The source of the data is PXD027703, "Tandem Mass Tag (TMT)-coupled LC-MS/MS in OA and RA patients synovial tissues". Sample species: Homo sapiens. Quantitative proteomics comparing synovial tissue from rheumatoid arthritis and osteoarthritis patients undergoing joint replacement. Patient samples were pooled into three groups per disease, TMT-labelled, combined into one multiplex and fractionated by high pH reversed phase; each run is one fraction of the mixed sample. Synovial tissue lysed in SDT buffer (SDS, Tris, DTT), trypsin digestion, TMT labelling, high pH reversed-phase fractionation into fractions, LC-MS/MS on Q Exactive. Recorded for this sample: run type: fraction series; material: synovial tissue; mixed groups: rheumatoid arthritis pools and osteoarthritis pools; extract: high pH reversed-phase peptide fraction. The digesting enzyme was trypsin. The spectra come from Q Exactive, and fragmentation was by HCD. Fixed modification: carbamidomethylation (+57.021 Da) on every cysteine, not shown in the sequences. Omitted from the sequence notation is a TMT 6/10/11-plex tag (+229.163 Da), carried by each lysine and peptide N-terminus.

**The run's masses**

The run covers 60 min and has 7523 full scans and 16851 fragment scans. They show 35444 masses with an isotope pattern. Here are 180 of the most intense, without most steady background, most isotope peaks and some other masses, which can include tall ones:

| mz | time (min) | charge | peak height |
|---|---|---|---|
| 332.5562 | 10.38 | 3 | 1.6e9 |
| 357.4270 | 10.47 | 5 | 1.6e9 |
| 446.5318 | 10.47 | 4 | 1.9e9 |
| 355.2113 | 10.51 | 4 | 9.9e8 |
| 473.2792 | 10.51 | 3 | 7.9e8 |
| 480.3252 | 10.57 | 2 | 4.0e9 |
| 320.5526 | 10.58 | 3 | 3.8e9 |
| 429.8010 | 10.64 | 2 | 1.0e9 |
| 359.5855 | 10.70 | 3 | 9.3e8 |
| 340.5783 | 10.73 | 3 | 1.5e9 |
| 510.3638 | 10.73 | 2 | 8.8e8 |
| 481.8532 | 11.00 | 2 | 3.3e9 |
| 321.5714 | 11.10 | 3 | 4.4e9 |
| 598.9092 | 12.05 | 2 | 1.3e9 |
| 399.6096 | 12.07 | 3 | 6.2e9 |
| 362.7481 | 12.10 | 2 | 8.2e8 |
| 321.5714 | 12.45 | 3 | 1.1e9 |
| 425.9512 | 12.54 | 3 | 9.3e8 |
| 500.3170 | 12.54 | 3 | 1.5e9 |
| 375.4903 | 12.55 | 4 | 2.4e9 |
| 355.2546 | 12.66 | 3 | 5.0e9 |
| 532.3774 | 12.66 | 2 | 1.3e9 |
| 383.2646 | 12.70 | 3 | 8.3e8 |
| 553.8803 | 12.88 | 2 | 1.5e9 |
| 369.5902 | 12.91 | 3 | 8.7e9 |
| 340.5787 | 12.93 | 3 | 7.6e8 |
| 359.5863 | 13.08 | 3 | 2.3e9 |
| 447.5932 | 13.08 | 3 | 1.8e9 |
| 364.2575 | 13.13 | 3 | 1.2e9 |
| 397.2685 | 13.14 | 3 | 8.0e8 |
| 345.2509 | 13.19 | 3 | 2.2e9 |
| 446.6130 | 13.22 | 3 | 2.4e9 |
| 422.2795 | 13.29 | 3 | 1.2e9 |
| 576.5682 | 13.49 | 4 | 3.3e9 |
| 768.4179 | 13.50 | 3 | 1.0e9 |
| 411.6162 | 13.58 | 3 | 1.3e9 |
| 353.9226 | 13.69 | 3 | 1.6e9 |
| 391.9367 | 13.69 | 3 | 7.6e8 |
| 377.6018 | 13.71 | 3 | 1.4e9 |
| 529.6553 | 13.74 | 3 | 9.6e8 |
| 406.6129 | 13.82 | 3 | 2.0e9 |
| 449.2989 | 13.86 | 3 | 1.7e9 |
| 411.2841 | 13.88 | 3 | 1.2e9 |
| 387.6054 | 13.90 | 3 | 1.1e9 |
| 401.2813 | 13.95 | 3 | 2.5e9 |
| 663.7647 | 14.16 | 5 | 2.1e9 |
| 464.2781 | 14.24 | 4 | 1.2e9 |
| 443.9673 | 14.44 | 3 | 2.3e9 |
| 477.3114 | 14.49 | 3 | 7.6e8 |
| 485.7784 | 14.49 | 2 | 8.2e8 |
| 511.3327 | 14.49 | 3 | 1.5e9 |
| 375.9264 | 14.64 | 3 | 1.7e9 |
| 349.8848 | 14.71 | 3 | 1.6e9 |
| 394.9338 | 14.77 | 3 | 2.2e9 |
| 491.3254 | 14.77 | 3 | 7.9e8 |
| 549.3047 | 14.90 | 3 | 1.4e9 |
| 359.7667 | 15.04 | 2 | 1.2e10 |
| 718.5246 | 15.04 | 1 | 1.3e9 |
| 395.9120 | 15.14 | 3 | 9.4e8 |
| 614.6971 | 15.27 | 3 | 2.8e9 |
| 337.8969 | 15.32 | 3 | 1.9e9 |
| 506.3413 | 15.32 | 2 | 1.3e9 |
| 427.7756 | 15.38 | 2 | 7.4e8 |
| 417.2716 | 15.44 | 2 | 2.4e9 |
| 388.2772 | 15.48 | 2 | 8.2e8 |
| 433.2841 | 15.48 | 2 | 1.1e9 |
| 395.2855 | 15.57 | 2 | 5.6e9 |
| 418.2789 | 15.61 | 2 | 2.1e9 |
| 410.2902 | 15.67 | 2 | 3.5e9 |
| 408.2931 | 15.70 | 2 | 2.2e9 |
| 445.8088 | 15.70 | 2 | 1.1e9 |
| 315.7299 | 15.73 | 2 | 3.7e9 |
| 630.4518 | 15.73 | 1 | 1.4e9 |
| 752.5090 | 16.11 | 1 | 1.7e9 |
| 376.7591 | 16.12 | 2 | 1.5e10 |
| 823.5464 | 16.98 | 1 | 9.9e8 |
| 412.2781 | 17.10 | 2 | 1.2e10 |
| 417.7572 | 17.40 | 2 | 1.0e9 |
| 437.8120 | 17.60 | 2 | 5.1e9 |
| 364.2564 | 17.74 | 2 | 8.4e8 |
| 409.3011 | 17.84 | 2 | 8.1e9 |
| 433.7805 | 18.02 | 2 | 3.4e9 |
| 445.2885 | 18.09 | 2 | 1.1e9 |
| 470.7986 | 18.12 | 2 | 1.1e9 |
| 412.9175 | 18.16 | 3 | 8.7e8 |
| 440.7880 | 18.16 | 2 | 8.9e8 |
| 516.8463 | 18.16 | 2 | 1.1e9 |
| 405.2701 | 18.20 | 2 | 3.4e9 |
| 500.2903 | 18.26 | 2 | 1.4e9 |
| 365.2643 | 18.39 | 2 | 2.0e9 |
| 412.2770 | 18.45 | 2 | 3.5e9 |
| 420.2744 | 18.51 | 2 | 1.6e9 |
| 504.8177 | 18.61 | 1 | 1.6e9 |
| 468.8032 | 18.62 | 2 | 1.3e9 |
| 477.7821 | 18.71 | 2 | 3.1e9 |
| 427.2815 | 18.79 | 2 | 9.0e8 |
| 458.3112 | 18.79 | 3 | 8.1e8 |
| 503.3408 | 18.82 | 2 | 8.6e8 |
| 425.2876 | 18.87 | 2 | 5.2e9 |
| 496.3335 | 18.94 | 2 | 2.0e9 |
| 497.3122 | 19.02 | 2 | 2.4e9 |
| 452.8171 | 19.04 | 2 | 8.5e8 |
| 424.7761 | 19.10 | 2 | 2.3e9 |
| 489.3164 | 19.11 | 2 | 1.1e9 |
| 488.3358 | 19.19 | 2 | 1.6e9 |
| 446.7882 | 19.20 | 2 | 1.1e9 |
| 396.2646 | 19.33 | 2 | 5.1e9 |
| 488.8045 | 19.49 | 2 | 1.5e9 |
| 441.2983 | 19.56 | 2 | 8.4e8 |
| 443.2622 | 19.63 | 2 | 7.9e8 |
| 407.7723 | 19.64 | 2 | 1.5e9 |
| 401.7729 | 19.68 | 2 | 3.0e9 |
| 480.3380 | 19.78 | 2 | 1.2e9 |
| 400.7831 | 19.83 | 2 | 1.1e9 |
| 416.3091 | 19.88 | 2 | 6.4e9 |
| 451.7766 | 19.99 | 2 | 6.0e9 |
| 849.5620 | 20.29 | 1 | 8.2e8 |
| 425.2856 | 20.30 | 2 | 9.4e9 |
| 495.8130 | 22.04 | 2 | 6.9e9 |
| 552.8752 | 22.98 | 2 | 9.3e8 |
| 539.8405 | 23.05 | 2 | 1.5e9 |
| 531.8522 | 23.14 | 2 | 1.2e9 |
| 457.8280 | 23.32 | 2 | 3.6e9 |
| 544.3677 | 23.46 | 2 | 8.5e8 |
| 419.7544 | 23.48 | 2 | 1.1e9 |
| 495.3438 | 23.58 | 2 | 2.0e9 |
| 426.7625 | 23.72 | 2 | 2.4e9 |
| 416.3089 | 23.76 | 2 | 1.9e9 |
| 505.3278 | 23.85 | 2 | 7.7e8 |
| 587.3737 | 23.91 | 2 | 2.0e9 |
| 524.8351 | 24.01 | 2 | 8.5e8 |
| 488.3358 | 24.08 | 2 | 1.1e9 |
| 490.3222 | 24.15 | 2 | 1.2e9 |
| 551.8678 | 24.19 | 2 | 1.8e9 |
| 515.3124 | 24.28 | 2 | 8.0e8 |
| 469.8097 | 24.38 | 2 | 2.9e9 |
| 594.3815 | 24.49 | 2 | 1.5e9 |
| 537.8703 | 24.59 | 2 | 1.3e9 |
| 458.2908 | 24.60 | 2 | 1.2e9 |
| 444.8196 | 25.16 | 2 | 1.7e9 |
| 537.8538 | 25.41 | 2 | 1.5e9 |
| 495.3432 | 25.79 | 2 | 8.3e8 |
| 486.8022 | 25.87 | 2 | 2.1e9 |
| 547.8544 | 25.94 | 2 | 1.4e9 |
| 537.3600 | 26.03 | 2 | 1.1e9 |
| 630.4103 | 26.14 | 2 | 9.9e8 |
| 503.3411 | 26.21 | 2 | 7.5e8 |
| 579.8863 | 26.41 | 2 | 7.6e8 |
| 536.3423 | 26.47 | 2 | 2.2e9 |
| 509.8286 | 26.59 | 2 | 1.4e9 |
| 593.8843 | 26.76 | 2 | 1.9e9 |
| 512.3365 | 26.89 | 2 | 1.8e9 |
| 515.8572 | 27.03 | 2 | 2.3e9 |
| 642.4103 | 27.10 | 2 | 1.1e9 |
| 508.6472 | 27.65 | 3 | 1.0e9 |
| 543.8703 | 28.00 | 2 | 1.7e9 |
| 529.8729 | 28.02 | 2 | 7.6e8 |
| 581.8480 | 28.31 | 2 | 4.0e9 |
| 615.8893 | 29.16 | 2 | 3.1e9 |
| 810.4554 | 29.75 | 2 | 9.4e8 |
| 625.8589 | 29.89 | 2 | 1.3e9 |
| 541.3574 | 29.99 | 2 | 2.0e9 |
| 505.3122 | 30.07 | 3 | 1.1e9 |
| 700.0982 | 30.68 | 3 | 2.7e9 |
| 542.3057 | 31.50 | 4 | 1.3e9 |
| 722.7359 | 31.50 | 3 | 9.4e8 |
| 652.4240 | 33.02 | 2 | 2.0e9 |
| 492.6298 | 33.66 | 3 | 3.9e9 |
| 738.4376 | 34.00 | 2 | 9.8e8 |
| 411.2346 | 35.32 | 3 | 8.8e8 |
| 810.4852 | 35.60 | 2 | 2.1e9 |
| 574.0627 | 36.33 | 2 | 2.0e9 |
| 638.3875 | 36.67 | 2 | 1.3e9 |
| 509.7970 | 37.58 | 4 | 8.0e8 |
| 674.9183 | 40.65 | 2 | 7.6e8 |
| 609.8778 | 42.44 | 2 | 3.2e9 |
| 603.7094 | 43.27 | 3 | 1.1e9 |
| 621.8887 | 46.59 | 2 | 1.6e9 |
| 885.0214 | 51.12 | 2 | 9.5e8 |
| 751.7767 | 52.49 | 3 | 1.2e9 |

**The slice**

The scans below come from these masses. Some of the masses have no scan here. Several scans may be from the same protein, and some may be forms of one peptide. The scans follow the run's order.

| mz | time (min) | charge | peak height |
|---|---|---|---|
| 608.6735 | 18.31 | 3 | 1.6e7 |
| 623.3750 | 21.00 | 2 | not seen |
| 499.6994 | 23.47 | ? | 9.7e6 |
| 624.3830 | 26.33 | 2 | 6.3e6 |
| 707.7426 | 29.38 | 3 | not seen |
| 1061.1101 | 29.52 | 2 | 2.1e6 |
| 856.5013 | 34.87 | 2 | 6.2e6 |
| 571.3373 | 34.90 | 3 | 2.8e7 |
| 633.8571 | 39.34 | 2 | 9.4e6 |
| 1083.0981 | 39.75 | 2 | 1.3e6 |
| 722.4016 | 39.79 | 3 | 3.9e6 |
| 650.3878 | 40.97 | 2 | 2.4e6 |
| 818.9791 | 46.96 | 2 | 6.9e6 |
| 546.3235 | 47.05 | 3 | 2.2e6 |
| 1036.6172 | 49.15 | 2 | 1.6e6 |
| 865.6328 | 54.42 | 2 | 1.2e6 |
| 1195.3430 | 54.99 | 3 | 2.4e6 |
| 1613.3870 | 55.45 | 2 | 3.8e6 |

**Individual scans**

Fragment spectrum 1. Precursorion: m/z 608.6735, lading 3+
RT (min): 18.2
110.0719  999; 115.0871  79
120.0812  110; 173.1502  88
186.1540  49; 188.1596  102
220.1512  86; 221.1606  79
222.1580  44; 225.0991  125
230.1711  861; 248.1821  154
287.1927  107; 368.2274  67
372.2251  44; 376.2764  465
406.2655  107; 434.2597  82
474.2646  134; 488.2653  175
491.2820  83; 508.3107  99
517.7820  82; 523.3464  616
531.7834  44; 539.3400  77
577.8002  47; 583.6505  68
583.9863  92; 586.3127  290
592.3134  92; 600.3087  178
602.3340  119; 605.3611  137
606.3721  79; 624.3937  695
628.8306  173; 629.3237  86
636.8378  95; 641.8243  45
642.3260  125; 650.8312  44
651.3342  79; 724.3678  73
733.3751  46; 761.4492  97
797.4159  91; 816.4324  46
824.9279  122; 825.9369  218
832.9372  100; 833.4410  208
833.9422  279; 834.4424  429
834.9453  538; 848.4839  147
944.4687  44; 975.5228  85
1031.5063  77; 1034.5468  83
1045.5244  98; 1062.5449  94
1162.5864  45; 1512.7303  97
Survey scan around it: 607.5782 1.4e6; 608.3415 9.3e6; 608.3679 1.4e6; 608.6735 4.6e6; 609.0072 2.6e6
Candidates: unknown

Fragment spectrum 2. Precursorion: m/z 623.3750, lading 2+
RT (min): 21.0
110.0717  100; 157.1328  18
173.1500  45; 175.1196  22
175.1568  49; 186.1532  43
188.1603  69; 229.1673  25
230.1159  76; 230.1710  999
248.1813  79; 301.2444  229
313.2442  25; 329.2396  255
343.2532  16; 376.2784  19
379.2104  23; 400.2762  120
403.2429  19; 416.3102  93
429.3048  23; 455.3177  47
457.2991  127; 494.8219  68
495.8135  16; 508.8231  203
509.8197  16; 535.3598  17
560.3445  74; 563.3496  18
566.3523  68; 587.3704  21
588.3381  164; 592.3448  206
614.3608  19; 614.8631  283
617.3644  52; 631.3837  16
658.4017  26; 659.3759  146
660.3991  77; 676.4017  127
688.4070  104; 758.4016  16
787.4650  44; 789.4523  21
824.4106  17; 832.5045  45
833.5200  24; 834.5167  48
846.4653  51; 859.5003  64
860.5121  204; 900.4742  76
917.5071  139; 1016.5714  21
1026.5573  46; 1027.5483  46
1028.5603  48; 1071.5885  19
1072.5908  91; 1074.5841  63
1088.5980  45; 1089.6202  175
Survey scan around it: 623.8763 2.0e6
Candidates:
1) VAGMAKPN (confidence 99%)
Peak annotations: [(230.12, "y2"), (230.17, "tag ion"), (301.24, "a1"), (329.24, "b1"), (400.28, "b2"), (429.30, "a3"), (457.30, "b3"), (508.82, "b6++"), (560.34, "a4"), (587.37, "y3"), (588.34, "b4"), (614.36, "prec-H2O++"), (614.86, "prec-NH3++"), (617.36, "int(GMAK)"), (631.38, "a5"), (658.40, "y4"), (659.38, "b5"), (789.45, "y5"), (846.47, "y6"), (900.47, "y7-NH3"), (917.51, "y7")]

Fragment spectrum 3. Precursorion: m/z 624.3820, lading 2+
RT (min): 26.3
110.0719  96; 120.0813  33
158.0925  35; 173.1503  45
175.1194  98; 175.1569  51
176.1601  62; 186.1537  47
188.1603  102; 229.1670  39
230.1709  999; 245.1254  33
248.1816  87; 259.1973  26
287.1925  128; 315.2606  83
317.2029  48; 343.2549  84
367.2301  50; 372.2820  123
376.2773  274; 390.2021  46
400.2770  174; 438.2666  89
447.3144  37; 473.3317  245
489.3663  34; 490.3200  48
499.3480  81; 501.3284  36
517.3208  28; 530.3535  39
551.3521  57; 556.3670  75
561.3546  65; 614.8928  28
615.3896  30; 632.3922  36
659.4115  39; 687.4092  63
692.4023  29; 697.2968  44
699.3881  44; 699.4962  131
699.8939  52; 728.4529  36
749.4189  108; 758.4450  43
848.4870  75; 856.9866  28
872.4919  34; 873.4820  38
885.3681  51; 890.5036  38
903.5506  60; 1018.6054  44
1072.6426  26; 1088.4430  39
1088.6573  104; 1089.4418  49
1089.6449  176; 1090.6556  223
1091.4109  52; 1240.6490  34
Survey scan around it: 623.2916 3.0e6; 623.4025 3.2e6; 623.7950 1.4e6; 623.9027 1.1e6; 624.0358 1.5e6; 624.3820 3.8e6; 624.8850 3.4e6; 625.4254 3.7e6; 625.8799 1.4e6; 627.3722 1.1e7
Candidates:
1) GVLGMANK (confidence 55%)
2) GLVGMANK (confidence 40%)
The peaks leave doubt about the order of one residue pair.
Peak annotations, taking the likeliest candidate: [(230.17, "tag ion"), (259.20, "a1"), (287.19, "b1"), (376.28, "y1"), (490.32, "y2"), (499.35, "b3"), (556.37, "b4"), (561.35, "y3"), (659.41, "a5"), (687.41, "b5"), (692.40, "y4"), (749.42, "y5"), (758.45, "b6"), (872.49, "b7")]

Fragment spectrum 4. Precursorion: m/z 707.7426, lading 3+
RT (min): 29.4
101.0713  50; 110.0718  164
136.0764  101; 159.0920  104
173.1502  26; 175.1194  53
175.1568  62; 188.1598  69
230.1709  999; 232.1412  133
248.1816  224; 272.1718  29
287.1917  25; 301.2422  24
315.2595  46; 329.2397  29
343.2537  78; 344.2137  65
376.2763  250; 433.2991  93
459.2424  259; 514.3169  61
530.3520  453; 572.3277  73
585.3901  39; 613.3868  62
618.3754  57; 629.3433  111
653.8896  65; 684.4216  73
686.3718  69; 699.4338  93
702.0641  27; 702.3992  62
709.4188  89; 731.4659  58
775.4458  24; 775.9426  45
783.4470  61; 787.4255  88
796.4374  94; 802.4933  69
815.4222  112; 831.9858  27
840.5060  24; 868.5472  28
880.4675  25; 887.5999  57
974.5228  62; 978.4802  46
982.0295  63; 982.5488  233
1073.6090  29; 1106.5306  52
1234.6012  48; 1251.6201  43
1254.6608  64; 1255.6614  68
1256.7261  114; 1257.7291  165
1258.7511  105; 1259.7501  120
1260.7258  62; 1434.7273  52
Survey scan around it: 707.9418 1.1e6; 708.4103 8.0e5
Candidates:
1) NDLGWYQQKPGK (confidence 99%)
Peak annotations: [(101.07, "Imm-Q"), (136.08, "Imm-Y"), (159.09, "Imm-W"), (230.17, "tag ion"), (344.21, "b1"), (376.28, "y1"), (433.30, "y2"), (459.24, "b2"), (530.35, "y3"), (572.33, "b3"), (629.34, "b4"), (653.89, "y7++"), (702.06, "prec-NH3+++"), (702.40, "prec-NH3+++ M+1"), (775.45, "y9++"), (787.43, "b9-H2O++"), (796.44, "b9++"), (815.42, "b5"), (831.99, "y10++"), (887.60, "y4"), (978.48, "b6"), (1106.53, "b7"), (1234.60, "b8")]

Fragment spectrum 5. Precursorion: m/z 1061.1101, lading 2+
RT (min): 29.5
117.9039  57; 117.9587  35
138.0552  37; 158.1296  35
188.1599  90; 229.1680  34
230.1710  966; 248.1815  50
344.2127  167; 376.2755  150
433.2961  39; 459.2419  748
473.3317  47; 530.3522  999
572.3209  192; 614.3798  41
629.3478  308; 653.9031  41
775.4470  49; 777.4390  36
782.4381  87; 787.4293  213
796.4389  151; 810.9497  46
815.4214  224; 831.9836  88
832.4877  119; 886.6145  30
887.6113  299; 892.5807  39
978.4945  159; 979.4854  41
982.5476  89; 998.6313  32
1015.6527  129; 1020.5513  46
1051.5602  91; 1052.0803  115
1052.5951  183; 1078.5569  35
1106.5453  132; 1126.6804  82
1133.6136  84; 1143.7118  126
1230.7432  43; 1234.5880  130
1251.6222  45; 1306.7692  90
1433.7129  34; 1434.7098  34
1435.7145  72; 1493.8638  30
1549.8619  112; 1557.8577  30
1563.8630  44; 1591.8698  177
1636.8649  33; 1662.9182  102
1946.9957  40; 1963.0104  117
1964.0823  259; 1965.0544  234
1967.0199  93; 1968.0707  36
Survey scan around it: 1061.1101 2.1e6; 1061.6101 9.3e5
The same neutral mass as scan 4, in a different charge state and at about the same time. Recurring here: that scan's b9++, y1, y2, y3, y4, y7++, y9++ and y10++.
Candidates:
1) NDLGWYQQKPGK (confidence 99%)
Peak annotations: [(230.17, "tag ion"), (344.21, "b1"), (376.28, "y1"), (433.30, "y2"), (459.24, "b2"), (530.35, "y3"), (572.32, "b3"), (614.38, "int(QQK)"), (629.35, "b4"), (653.90, "y7++"), (775.45, "y9++"), (777.44, "int(YQQK)"), (787.43, "b9-H2O++"), (796.44, "b9++"), (815.42, "b5"), (831.98, "y10++"), (832.49, "y10++ M+1"), (887.61, "y4"), (978.49, "b6"), (998.63, "y5-NH3"), (1015.65, "y5"), (1052.08, "prec-H2O++"), (1052.60, "prec-NH3++"), (1078.56, "a7"), (1106.55, "b7"), (1126.68, "y6-NH3"), (1143.71, "y6"), (1234.59, "b8"), (1306.77, "y7"), (1549.86, "y9"), (1563.86, "a9"), (1591.87, "b9")]

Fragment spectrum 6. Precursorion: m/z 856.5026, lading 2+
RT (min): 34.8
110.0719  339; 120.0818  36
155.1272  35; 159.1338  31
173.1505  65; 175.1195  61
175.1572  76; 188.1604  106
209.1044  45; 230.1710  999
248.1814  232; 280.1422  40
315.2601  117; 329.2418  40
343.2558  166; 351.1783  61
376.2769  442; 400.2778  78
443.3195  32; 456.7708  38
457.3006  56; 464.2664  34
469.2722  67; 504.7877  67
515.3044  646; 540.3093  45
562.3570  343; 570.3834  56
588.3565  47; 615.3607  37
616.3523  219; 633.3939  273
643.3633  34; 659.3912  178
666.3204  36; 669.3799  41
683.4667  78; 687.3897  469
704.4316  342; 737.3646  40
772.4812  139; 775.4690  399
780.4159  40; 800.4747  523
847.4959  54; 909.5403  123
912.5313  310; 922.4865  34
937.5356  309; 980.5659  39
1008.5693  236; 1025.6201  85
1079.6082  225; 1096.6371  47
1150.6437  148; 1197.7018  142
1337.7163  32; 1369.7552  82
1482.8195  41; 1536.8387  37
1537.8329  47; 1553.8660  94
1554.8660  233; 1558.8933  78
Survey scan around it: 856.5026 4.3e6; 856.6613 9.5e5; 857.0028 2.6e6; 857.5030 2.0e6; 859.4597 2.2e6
Candidates:
1) LGDTALHAAAWK (confidence 99%)
Peak annotations: [(110.07, "Imm-H"), (209.10, "int(HA)"), (230.17, "tag ion"), (280.14, "int(HAA)"), (315.26, "a1"), (343.26, "b1"), (351.18, "int(HAAA)"), (376.28, "y1"), (400.28, "b2"), (456.77, "y6++"), (469.27, "b7++"), (504.79, "b8++"), (515.30, "b3"), (540.31, "b9++"), (562.36, "y2"), (588.36, "a4"), (616.35, "b4"), (633.39, "y3"), (659.39, "a5"), (669.38, "b5-H2O"), (687.39, "b5"), (704.43, "y4"), (772.48, "a6"), (775.47, "y5"), (800.47, "b6"), (847.50, "prec-H2O++"), (909.54, "a7"), (912.53, "y6"), (937.54, "b7"), (1008.57, "b8"), (1025.62, "y7"), (1079.61, "b9"), (1150.64, "b10"), (1197.70, "y9"), (1369.76, "y11")]

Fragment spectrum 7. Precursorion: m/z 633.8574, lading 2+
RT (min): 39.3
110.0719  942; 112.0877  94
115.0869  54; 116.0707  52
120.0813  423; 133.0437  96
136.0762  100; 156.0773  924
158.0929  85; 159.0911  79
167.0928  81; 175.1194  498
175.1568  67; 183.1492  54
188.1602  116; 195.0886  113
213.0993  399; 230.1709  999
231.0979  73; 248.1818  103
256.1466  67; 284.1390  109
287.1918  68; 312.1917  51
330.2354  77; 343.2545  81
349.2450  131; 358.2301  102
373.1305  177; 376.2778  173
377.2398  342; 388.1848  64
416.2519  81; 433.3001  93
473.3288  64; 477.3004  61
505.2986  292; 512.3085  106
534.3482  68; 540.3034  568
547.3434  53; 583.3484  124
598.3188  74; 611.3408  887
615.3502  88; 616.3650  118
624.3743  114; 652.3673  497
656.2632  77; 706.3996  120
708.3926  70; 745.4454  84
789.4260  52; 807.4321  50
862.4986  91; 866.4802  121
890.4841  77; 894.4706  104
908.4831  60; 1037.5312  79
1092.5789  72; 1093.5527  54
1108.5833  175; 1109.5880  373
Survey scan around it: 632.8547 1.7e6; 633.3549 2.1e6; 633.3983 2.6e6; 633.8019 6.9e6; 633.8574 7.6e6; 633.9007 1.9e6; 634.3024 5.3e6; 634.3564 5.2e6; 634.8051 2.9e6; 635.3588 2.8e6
Candidates:
1) GAFFPLTER (confidence 99%)
Peak annotations: [(112.09, "Imm-R-NH3"), (120.08, "Imm-F"), (158.09, "y1-NH3"), (175.12, "y1"), (230.17, "tag ion"), (287.19, "b1"), (312.19, "int(PLT)"), (330.24, "a2"), (358.23, "b2"), (388.18, "y3-NH3"), (477.30, "a3"), (505.30, "b3"), (598.32, "y5-NH3"), (615.35, "y5"), (624.37, "a4"), (652.37, "b4"), (862.50, "b6")]

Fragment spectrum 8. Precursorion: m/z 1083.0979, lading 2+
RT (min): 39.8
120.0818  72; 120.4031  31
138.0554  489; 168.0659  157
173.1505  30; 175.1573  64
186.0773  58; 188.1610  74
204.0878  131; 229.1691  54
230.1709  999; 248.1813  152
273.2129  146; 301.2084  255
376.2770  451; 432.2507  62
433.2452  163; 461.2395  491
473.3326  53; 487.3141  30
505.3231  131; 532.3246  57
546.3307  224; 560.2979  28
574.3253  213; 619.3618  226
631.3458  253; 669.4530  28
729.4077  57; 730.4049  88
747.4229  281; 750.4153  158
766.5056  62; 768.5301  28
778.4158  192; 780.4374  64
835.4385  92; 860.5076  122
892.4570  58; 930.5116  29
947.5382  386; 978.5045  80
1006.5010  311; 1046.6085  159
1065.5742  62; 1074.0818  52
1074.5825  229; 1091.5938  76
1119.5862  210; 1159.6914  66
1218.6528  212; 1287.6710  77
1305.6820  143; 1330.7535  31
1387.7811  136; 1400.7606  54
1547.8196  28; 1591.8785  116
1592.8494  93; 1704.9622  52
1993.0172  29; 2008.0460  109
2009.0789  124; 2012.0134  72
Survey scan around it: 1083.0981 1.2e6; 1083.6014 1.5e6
Candidates:
1) ACIGFGGNLVSIQNEK (confidence 99%)
Peak annotations: [(120.08, "Imm-F"), (230.17, "tag ion"), (273.21, "a1"), (301.21, "b1"), (376.28, "y1"), (433.25, "a2"), (461.24, "b2"), (487.31, "y2-H2O"), (505.32, "y2"), (546.33, "a3"), (574.33, "b3"), (619.36, "y3"), (631.35, "b4"), (729.41, "y4-H2O"), (747.42, "y4"), (750.42, "a5"), (778.42, "b5"), (835.44, "b6"), (860.51, "y5"), (892.46, "b7"), (930.51, "y6-NH3"), (947.54, "y6"), (978.50, "a8"), (1006.50, "b8"), (1046.61, "y7"), (1074.08, "prec-H2O++"), (1074.58, "prec-NH3++"), (1091.59, "a9"), (1119.59, "b9"), (1159.69, "y8"), (1218.65, "b10"), (1287.67, "b11-H2O"), (1305.68, "b11"), (1330.75, "y10"), (1387.78, "y11"), (1400.76, "b12-H2O"), (1591.88, "y13"), (1704.96, "y14")]

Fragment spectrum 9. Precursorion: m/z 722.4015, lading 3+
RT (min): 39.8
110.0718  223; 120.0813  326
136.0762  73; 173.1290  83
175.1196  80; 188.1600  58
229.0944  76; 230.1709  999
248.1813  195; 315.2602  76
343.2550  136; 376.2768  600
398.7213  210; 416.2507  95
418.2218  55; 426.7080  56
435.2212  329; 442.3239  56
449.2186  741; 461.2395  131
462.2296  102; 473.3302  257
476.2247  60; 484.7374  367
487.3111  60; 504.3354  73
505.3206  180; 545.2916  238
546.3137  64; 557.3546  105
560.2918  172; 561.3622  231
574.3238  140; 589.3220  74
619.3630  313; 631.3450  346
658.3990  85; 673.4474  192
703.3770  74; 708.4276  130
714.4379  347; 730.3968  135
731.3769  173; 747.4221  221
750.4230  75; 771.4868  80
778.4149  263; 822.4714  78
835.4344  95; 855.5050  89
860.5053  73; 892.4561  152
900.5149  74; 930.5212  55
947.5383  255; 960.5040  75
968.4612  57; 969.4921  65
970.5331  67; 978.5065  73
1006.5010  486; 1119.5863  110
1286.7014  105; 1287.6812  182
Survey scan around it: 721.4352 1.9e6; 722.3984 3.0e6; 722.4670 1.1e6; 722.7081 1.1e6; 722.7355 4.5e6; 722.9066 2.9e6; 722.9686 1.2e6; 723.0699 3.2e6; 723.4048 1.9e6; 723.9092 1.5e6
The same neutral mass as scan 8, at another charge and at about the same time. The peaks in common include scan 8's b8, b9, y1, y2, y3, y4, y5 and y6.
Candidates:
1) ACIGFGGNLVSIQNEK (confidence 99%)
Peak annotations: [(120.08, "Imm-F"), (229.09, "int(GGN)"), (230.17, "tag ion"), (376.28, "y1"), (461.24, "b2"), (487.31, "y2-H2O"), (505.32, "y2"), (574.32, "b3"), (619.36, "y3"), (631.35, "b4"), (730.40, "y4-NH3"), (747.42, "y4"), (750.42, "a5"), (778.41, "b5"), (835.43, "b6"), (860.51, "y5"), (892.46, "b7"), (947.54, "y6"), (978.51, "a8"), (1006.50, "b8"), (1119.59, "b9"), (1287.68, "b11-H2O")]

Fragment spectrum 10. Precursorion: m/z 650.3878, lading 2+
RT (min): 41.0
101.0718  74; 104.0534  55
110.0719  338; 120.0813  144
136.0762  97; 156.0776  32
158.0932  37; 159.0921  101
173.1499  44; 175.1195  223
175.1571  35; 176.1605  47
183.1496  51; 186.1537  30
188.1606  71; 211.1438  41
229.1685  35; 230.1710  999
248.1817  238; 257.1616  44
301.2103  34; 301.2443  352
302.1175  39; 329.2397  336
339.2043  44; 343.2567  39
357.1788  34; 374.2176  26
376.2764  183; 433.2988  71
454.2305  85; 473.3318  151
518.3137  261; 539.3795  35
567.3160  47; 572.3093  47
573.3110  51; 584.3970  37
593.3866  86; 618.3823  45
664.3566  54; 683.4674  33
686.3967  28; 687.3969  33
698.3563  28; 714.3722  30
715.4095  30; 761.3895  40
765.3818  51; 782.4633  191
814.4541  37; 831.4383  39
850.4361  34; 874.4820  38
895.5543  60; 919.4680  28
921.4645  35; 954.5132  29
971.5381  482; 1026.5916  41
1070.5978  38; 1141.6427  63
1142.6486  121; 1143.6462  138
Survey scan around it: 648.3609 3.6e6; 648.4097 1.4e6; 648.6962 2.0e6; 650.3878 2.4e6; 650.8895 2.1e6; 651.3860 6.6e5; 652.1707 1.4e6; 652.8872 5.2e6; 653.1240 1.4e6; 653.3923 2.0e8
Candidates:
1) VPLQDLMVR (confidence 99%)
Peak annotations: [(101.07, "Imm-Q"), (104.05, "Imm-M"), (158.09, "y1-NH3"), (175.12, "y1"), (230.17, "tag ion"), (257.16, "y2-NH3"), (301.24, "a1"), (329.24, "b1"), (339.20, "int(PLQ)"), (357.18, "int(LQD)"), (454.23, "int(PLQD)"), (518.31, "y4"), (539.38, "b3"), (567.32, "int(PLQDL)"), (698.36, "int(PLQDLM)"), (782.46, "b5"), (874.48, "y7"), (895.55, "b6"), (954.51, "y8-NH3"), (971.54, "y8"), (1026.59, "b7")]

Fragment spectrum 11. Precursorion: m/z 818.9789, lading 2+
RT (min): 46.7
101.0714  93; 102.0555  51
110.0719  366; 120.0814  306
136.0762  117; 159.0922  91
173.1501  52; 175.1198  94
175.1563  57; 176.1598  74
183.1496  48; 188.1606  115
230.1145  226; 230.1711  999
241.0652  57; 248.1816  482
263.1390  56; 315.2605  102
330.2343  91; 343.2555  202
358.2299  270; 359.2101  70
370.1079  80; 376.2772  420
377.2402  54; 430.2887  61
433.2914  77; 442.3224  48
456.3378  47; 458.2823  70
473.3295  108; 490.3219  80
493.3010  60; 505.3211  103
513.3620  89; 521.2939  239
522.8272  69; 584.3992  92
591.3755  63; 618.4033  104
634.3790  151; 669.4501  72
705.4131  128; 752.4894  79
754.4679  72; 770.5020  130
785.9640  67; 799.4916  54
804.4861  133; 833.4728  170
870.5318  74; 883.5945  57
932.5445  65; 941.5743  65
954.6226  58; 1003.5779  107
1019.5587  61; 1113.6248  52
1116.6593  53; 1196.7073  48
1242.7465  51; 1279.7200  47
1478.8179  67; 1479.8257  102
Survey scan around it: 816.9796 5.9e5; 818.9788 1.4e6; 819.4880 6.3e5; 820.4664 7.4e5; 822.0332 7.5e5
Candidates:
1) QYLAQWLEK (confidence 99%)
Peak annotations: [(101.07, "Imm-Q"), (102.06, "Imm-E"), (136.08, "Imm-Y"), (159.09, "Imm-W"), (230.17, "tag ion"), (330.23, "a1"), (358.23, "b1"), (376.28, "y1"), (493.30, "a2"), (505.32, "y2"), (521.29, "b2"), (618.40, "y3"), (634.38, "b3"), (705.41, "b4"), (804.49, "y4"), (833.47, "b5"), (932.54, "y5"), (1003.58, "y6"), (1019.56, "b6"), (1116.66, "y7"), (1279.72, "y8")]

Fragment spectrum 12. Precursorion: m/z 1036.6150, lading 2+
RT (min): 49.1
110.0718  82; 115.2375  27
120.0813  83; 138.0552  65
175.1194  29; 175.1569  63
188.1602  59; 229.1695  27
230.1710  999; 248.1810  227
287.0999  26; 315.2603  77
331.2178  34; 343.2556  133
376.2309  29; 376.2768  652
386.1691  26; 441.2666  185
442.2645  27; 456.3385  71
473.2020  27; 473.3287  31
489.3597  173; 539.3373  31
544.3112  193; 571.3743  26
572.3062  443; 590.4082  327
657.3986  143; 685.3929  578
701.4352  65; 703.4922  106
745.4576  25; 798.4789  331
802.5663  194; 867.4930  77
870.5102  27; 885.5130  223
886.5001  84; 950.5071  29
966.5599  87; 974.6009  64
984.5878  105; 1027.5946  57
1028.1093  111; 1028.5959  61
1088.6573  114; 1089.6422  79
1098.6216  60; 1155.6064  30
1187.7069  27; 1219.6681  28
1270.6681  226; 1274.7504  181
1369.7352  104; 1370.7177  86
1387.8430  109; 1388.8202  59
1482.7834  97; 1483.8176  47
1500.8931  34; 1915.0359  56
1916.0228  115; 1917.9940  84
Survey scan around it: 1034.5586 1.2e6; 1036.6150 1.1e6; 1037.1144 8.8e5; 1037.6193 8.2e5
Candidates:
1) PNMIISVNGDVITIK (confidence 99%)
Peak annotations: [(230.17, "tag ion"), (287.10, "int(NGD)"), (376.28, "y1"), (386.17, "int(VNGD)"), (441.27, "b2"), (489.36, "y2"), (544.31, "a3"), (572.31, "b3"), (590.41, "y3"), (657.40, "a4"), (685.39, "b4"), (703.49, "y4"), (798.48, "b5"), (802.57, "y5"), (867.49, "b6-H2O"), (885.51, "b6"), (966.56, "b7-H2O"), (974.60, "y7"), (984.59, "b7"), (1027.59, "prec-H2O++"), (1028.11, "prec-NH3++"), (1088.66, "y8"), (1098.62, "b8"), (1187.71, "y9"), (1270.67, "b10"), (1274.75, "y10"), (1369.74, "b11"), (1387.84, "y11")]

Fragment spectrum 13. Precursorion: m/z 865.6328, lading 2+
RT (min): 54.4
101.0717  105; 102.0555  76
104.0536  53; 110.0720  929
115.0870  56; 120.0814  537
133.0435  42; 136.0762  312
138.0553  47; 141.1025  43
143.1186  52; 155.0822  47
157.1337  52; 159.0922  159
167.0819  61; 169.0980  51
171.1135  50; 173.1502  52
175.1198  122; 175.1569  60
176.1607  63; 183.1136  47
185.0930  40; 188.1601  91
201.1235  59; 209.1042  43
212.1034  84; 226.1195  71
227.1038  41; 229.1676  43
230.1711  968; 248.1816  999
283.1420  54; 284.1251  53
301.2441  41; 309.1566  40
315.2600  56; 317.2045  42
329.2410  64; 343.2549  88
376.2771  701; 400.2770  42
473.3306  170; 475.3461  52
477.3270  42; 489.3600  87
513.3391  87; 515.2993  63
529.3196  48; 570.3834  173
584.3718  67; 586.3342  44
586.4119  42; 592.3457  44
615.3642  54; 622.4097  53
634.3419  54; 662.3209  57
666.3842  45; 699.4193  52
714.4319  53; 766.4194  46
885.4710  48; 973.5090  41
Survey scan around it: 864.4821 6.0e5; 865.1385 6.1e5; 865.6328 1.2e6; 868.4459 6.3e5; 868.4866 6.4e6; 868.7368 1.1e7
Candidates: no peptide assigned

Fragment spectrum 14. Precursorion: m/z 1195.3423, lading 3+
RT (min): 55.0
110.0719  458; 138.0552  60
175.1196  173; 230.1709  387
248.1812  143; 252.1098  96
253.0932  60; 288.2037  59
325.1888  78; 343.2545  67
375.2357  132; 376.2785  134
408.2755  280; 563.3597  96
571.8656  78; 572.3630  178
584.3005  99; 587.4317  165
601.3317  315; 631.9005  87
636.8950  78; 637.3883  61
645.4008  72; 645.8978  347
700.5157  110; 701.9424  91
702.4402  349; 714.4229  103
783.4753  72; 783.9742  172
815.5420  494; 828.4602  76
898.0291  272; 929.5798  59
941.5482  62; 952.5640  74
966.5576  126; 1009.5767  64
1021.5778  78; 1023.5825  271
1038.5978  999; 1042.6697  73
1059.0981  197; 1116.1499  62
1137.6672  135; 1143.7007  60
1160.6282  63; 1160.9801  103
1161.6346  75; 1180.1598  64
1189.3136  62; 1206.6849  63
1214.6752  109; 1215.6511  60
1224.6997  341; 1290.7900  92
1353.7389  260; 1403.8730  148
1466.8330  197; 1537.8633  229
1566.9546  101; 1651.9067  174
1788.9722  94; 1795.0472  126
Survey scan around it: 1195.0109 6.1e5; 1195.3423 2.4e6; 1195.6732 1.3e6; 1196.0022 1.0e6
Candidates:
1) KLN(deam)NLTFLYLDHNALESVPLNLPESLR with an M+1 precursor (confidence 90%)
Peak annotations: [(110.07, "Imm-H"), (175.12, "y1"), (230.17, "tag ion"), (252.11, "int(HN)"), (253.09, "int(DH)"), (288.20, "y2"), (325.19, "int(PLN)"), (375.24, "y3"), (408.28, "b3++"), (563.36, "b6-H2O++"), (572.36, "b6++"), (584.30, "y5-NH3"), (587.43, "b1"), (601.33, "y5"), (636.90, "b7-H2O++"), (637.39, "b7-NH3++"), (645.90, "b7++"), (700.52, "b2"), (702.44, "b8++"), (714.42, "y6"), (783.97, "b9++"), (815.54, "b3"), (828.46, "y7"), (898.03, "b11++"), (929.58, "b4"), (941.55, "y8"), (966.56, "b12++"), (1021.58, "y9-NH3"), (1023.58, "b13++"), (1038.60, "y9"), (1042.67, "b5"), (1059.10, "b14++"), (1137.67, "y10"), (1180.16, "b16++"), (1206.68, "y11-H2O"), (1214.68, "b17-H2O++"), (1224.70, "y11"), (1290.79, "b7"), (1353.74, "y12"), (1403.87, "b8"), (1466.83, "y13"), (1537.86, "y14"), (1651.91, "y15"), (1788.97, "y16"), (1795.05, "b11")]

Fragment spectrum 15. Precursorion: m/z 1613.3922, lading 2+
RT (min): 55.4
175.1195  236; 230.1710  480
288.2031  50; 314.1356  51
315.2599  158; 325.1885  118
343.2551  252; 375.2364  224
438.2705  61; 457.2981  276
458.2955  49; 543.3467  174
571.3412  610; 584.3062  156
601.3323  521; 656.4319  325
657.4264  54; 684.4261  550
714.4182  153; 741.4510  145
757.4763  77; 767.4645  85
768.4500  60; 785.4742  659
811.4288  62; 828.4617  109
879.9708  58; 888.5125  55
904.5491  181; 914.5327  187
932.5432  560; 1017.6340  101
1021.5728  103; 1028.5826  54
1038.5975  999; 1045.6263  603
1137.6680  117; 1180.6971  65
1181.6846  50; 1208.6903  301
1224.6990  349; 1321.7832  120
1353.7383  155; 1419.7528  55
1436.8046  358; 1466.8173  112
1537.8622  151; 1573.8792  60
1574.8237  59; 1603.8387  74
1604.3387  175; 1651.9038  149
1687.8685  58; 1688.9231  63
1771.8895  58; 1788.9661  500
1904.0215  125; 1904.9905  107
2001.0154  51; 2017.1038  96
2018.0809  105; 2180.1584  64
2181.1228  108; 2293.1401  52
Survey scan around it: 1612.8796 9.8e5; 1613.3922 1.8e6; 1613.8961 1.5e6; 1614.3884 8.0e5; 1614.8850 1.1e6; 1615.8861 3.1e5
Candidates:
1) LNNLTFLYLDHNALESVPLNLPESLR with an M+1 precursor (confidence 99%)
Peak annotations: [(175.12, "y1"), (230.17, "tag ion"), (288.20, "y2"), (314.14, "int(PES)"), (315.26, "a1"), (325.19, "int(PLN)"), (343.26, "b1"), (375.24, "y3"), (438.27, "int(PLNL)"), (457.30, "b2"), (543.35, "a3"), (571.34, "b3"), (584.31, "y5-NH3"), (601.33, "y5"), (656.43, "a4"), (684.43, "b4"), (714.42, "y6"), (757.48, "a5"), (767.46, "b5-H2O"), (768.45, "b5-NH3"), (785.47, "b5"), (811.43, "y7-NH3"), (828.46, "y7"), (879.97, "b13++"), (904.55, "a6"), (914.53, "b6-H2O"), (932.54, "b6"), (1017.63, "a7"), (1021.57, "y9-NH3"), (1038.60, "y9"), (1045.63, "b7"), (1137.67, "y10"), (1180.70, "a8"), (1208.69, "b8"), (1224.70, "y11"), (1321.78, "b9"), (1353.74, "y12"), (1436.80, "b10"), (1466.82, "y13"), (1537.86, "y14"), (1651.90, "y15"), (1788.97, "y16"), (2180.16, "y19")]

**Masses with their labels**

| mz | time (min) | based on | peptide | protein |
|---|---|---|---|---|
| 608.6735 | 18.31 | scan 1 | unknown | - |
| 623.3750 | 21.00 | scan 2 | VAGMAKPN | FABP4 |
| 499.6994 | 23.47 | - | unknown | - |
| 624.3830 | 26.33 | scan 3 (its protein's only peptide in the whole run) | GVLGMANK (uncertain) | PPIL6, if the peptide is right (rests on one peptide) |
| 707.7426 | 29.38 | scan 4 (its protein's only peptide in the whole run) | NDLGWYQQKPGK | IGKV1-6 (or a close relative) (rests on one peptide) |
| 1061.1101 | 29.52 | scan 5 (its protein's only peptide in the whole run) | NDLGWYQQKPGK | IGKV1-6 (or a close relative) (rests on one peptide) |
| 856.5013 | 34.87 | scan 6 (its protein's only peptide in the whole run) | LGDTALHAAAWK | OSTF1 (rests on one peptide) |
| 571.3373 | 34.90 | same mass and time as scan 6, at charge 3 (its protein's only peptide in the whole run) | LGDTALHAAAWK | OSTF1 (rests on one peptide) |
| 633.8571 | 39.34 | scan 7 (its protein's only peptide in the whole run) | GAFFPLTER | PLTP (rests on one peptide) |
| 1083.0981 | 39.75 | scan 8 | ACIGFGGNLVSIQNEK | MRC1 |
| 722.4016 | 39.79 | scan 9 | ACIGFGGNLVSIQNEK | MRC1 |
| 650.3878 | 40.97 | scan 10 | VPLQDLMVR | DNPEP |
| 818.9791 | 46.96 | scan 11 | QYLAQWLEK | STAT1 |
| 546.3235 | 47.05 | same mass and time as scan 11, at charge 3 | QYLAQWLEK | STAT1 |
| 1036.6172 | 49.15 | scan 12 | PNMIISVNGDVITIK | FABP4 |
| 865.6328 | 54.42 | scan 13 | unknown | - |
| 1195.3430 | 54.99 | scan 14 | KLN(deam)NLTFLYLDHNALESVPLNLPESLR with an M+1 precursor | OGN |
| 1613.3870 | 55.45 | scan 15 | LNNLTFLYLDHNALESVPLNLPESLR with an M+1 precursor | OGN |

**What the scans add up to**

- Scans 2 and 12: 2 peptides of Fatty acid-binding protein, adipocyte (FABP4, P15090). These scans cover residues 33-53 of its 132 residues.
- Scans 14 and 15: 2 peptides of Mimecan (OGN, P20774). These scans cover residues 211-237 of its 298 residues.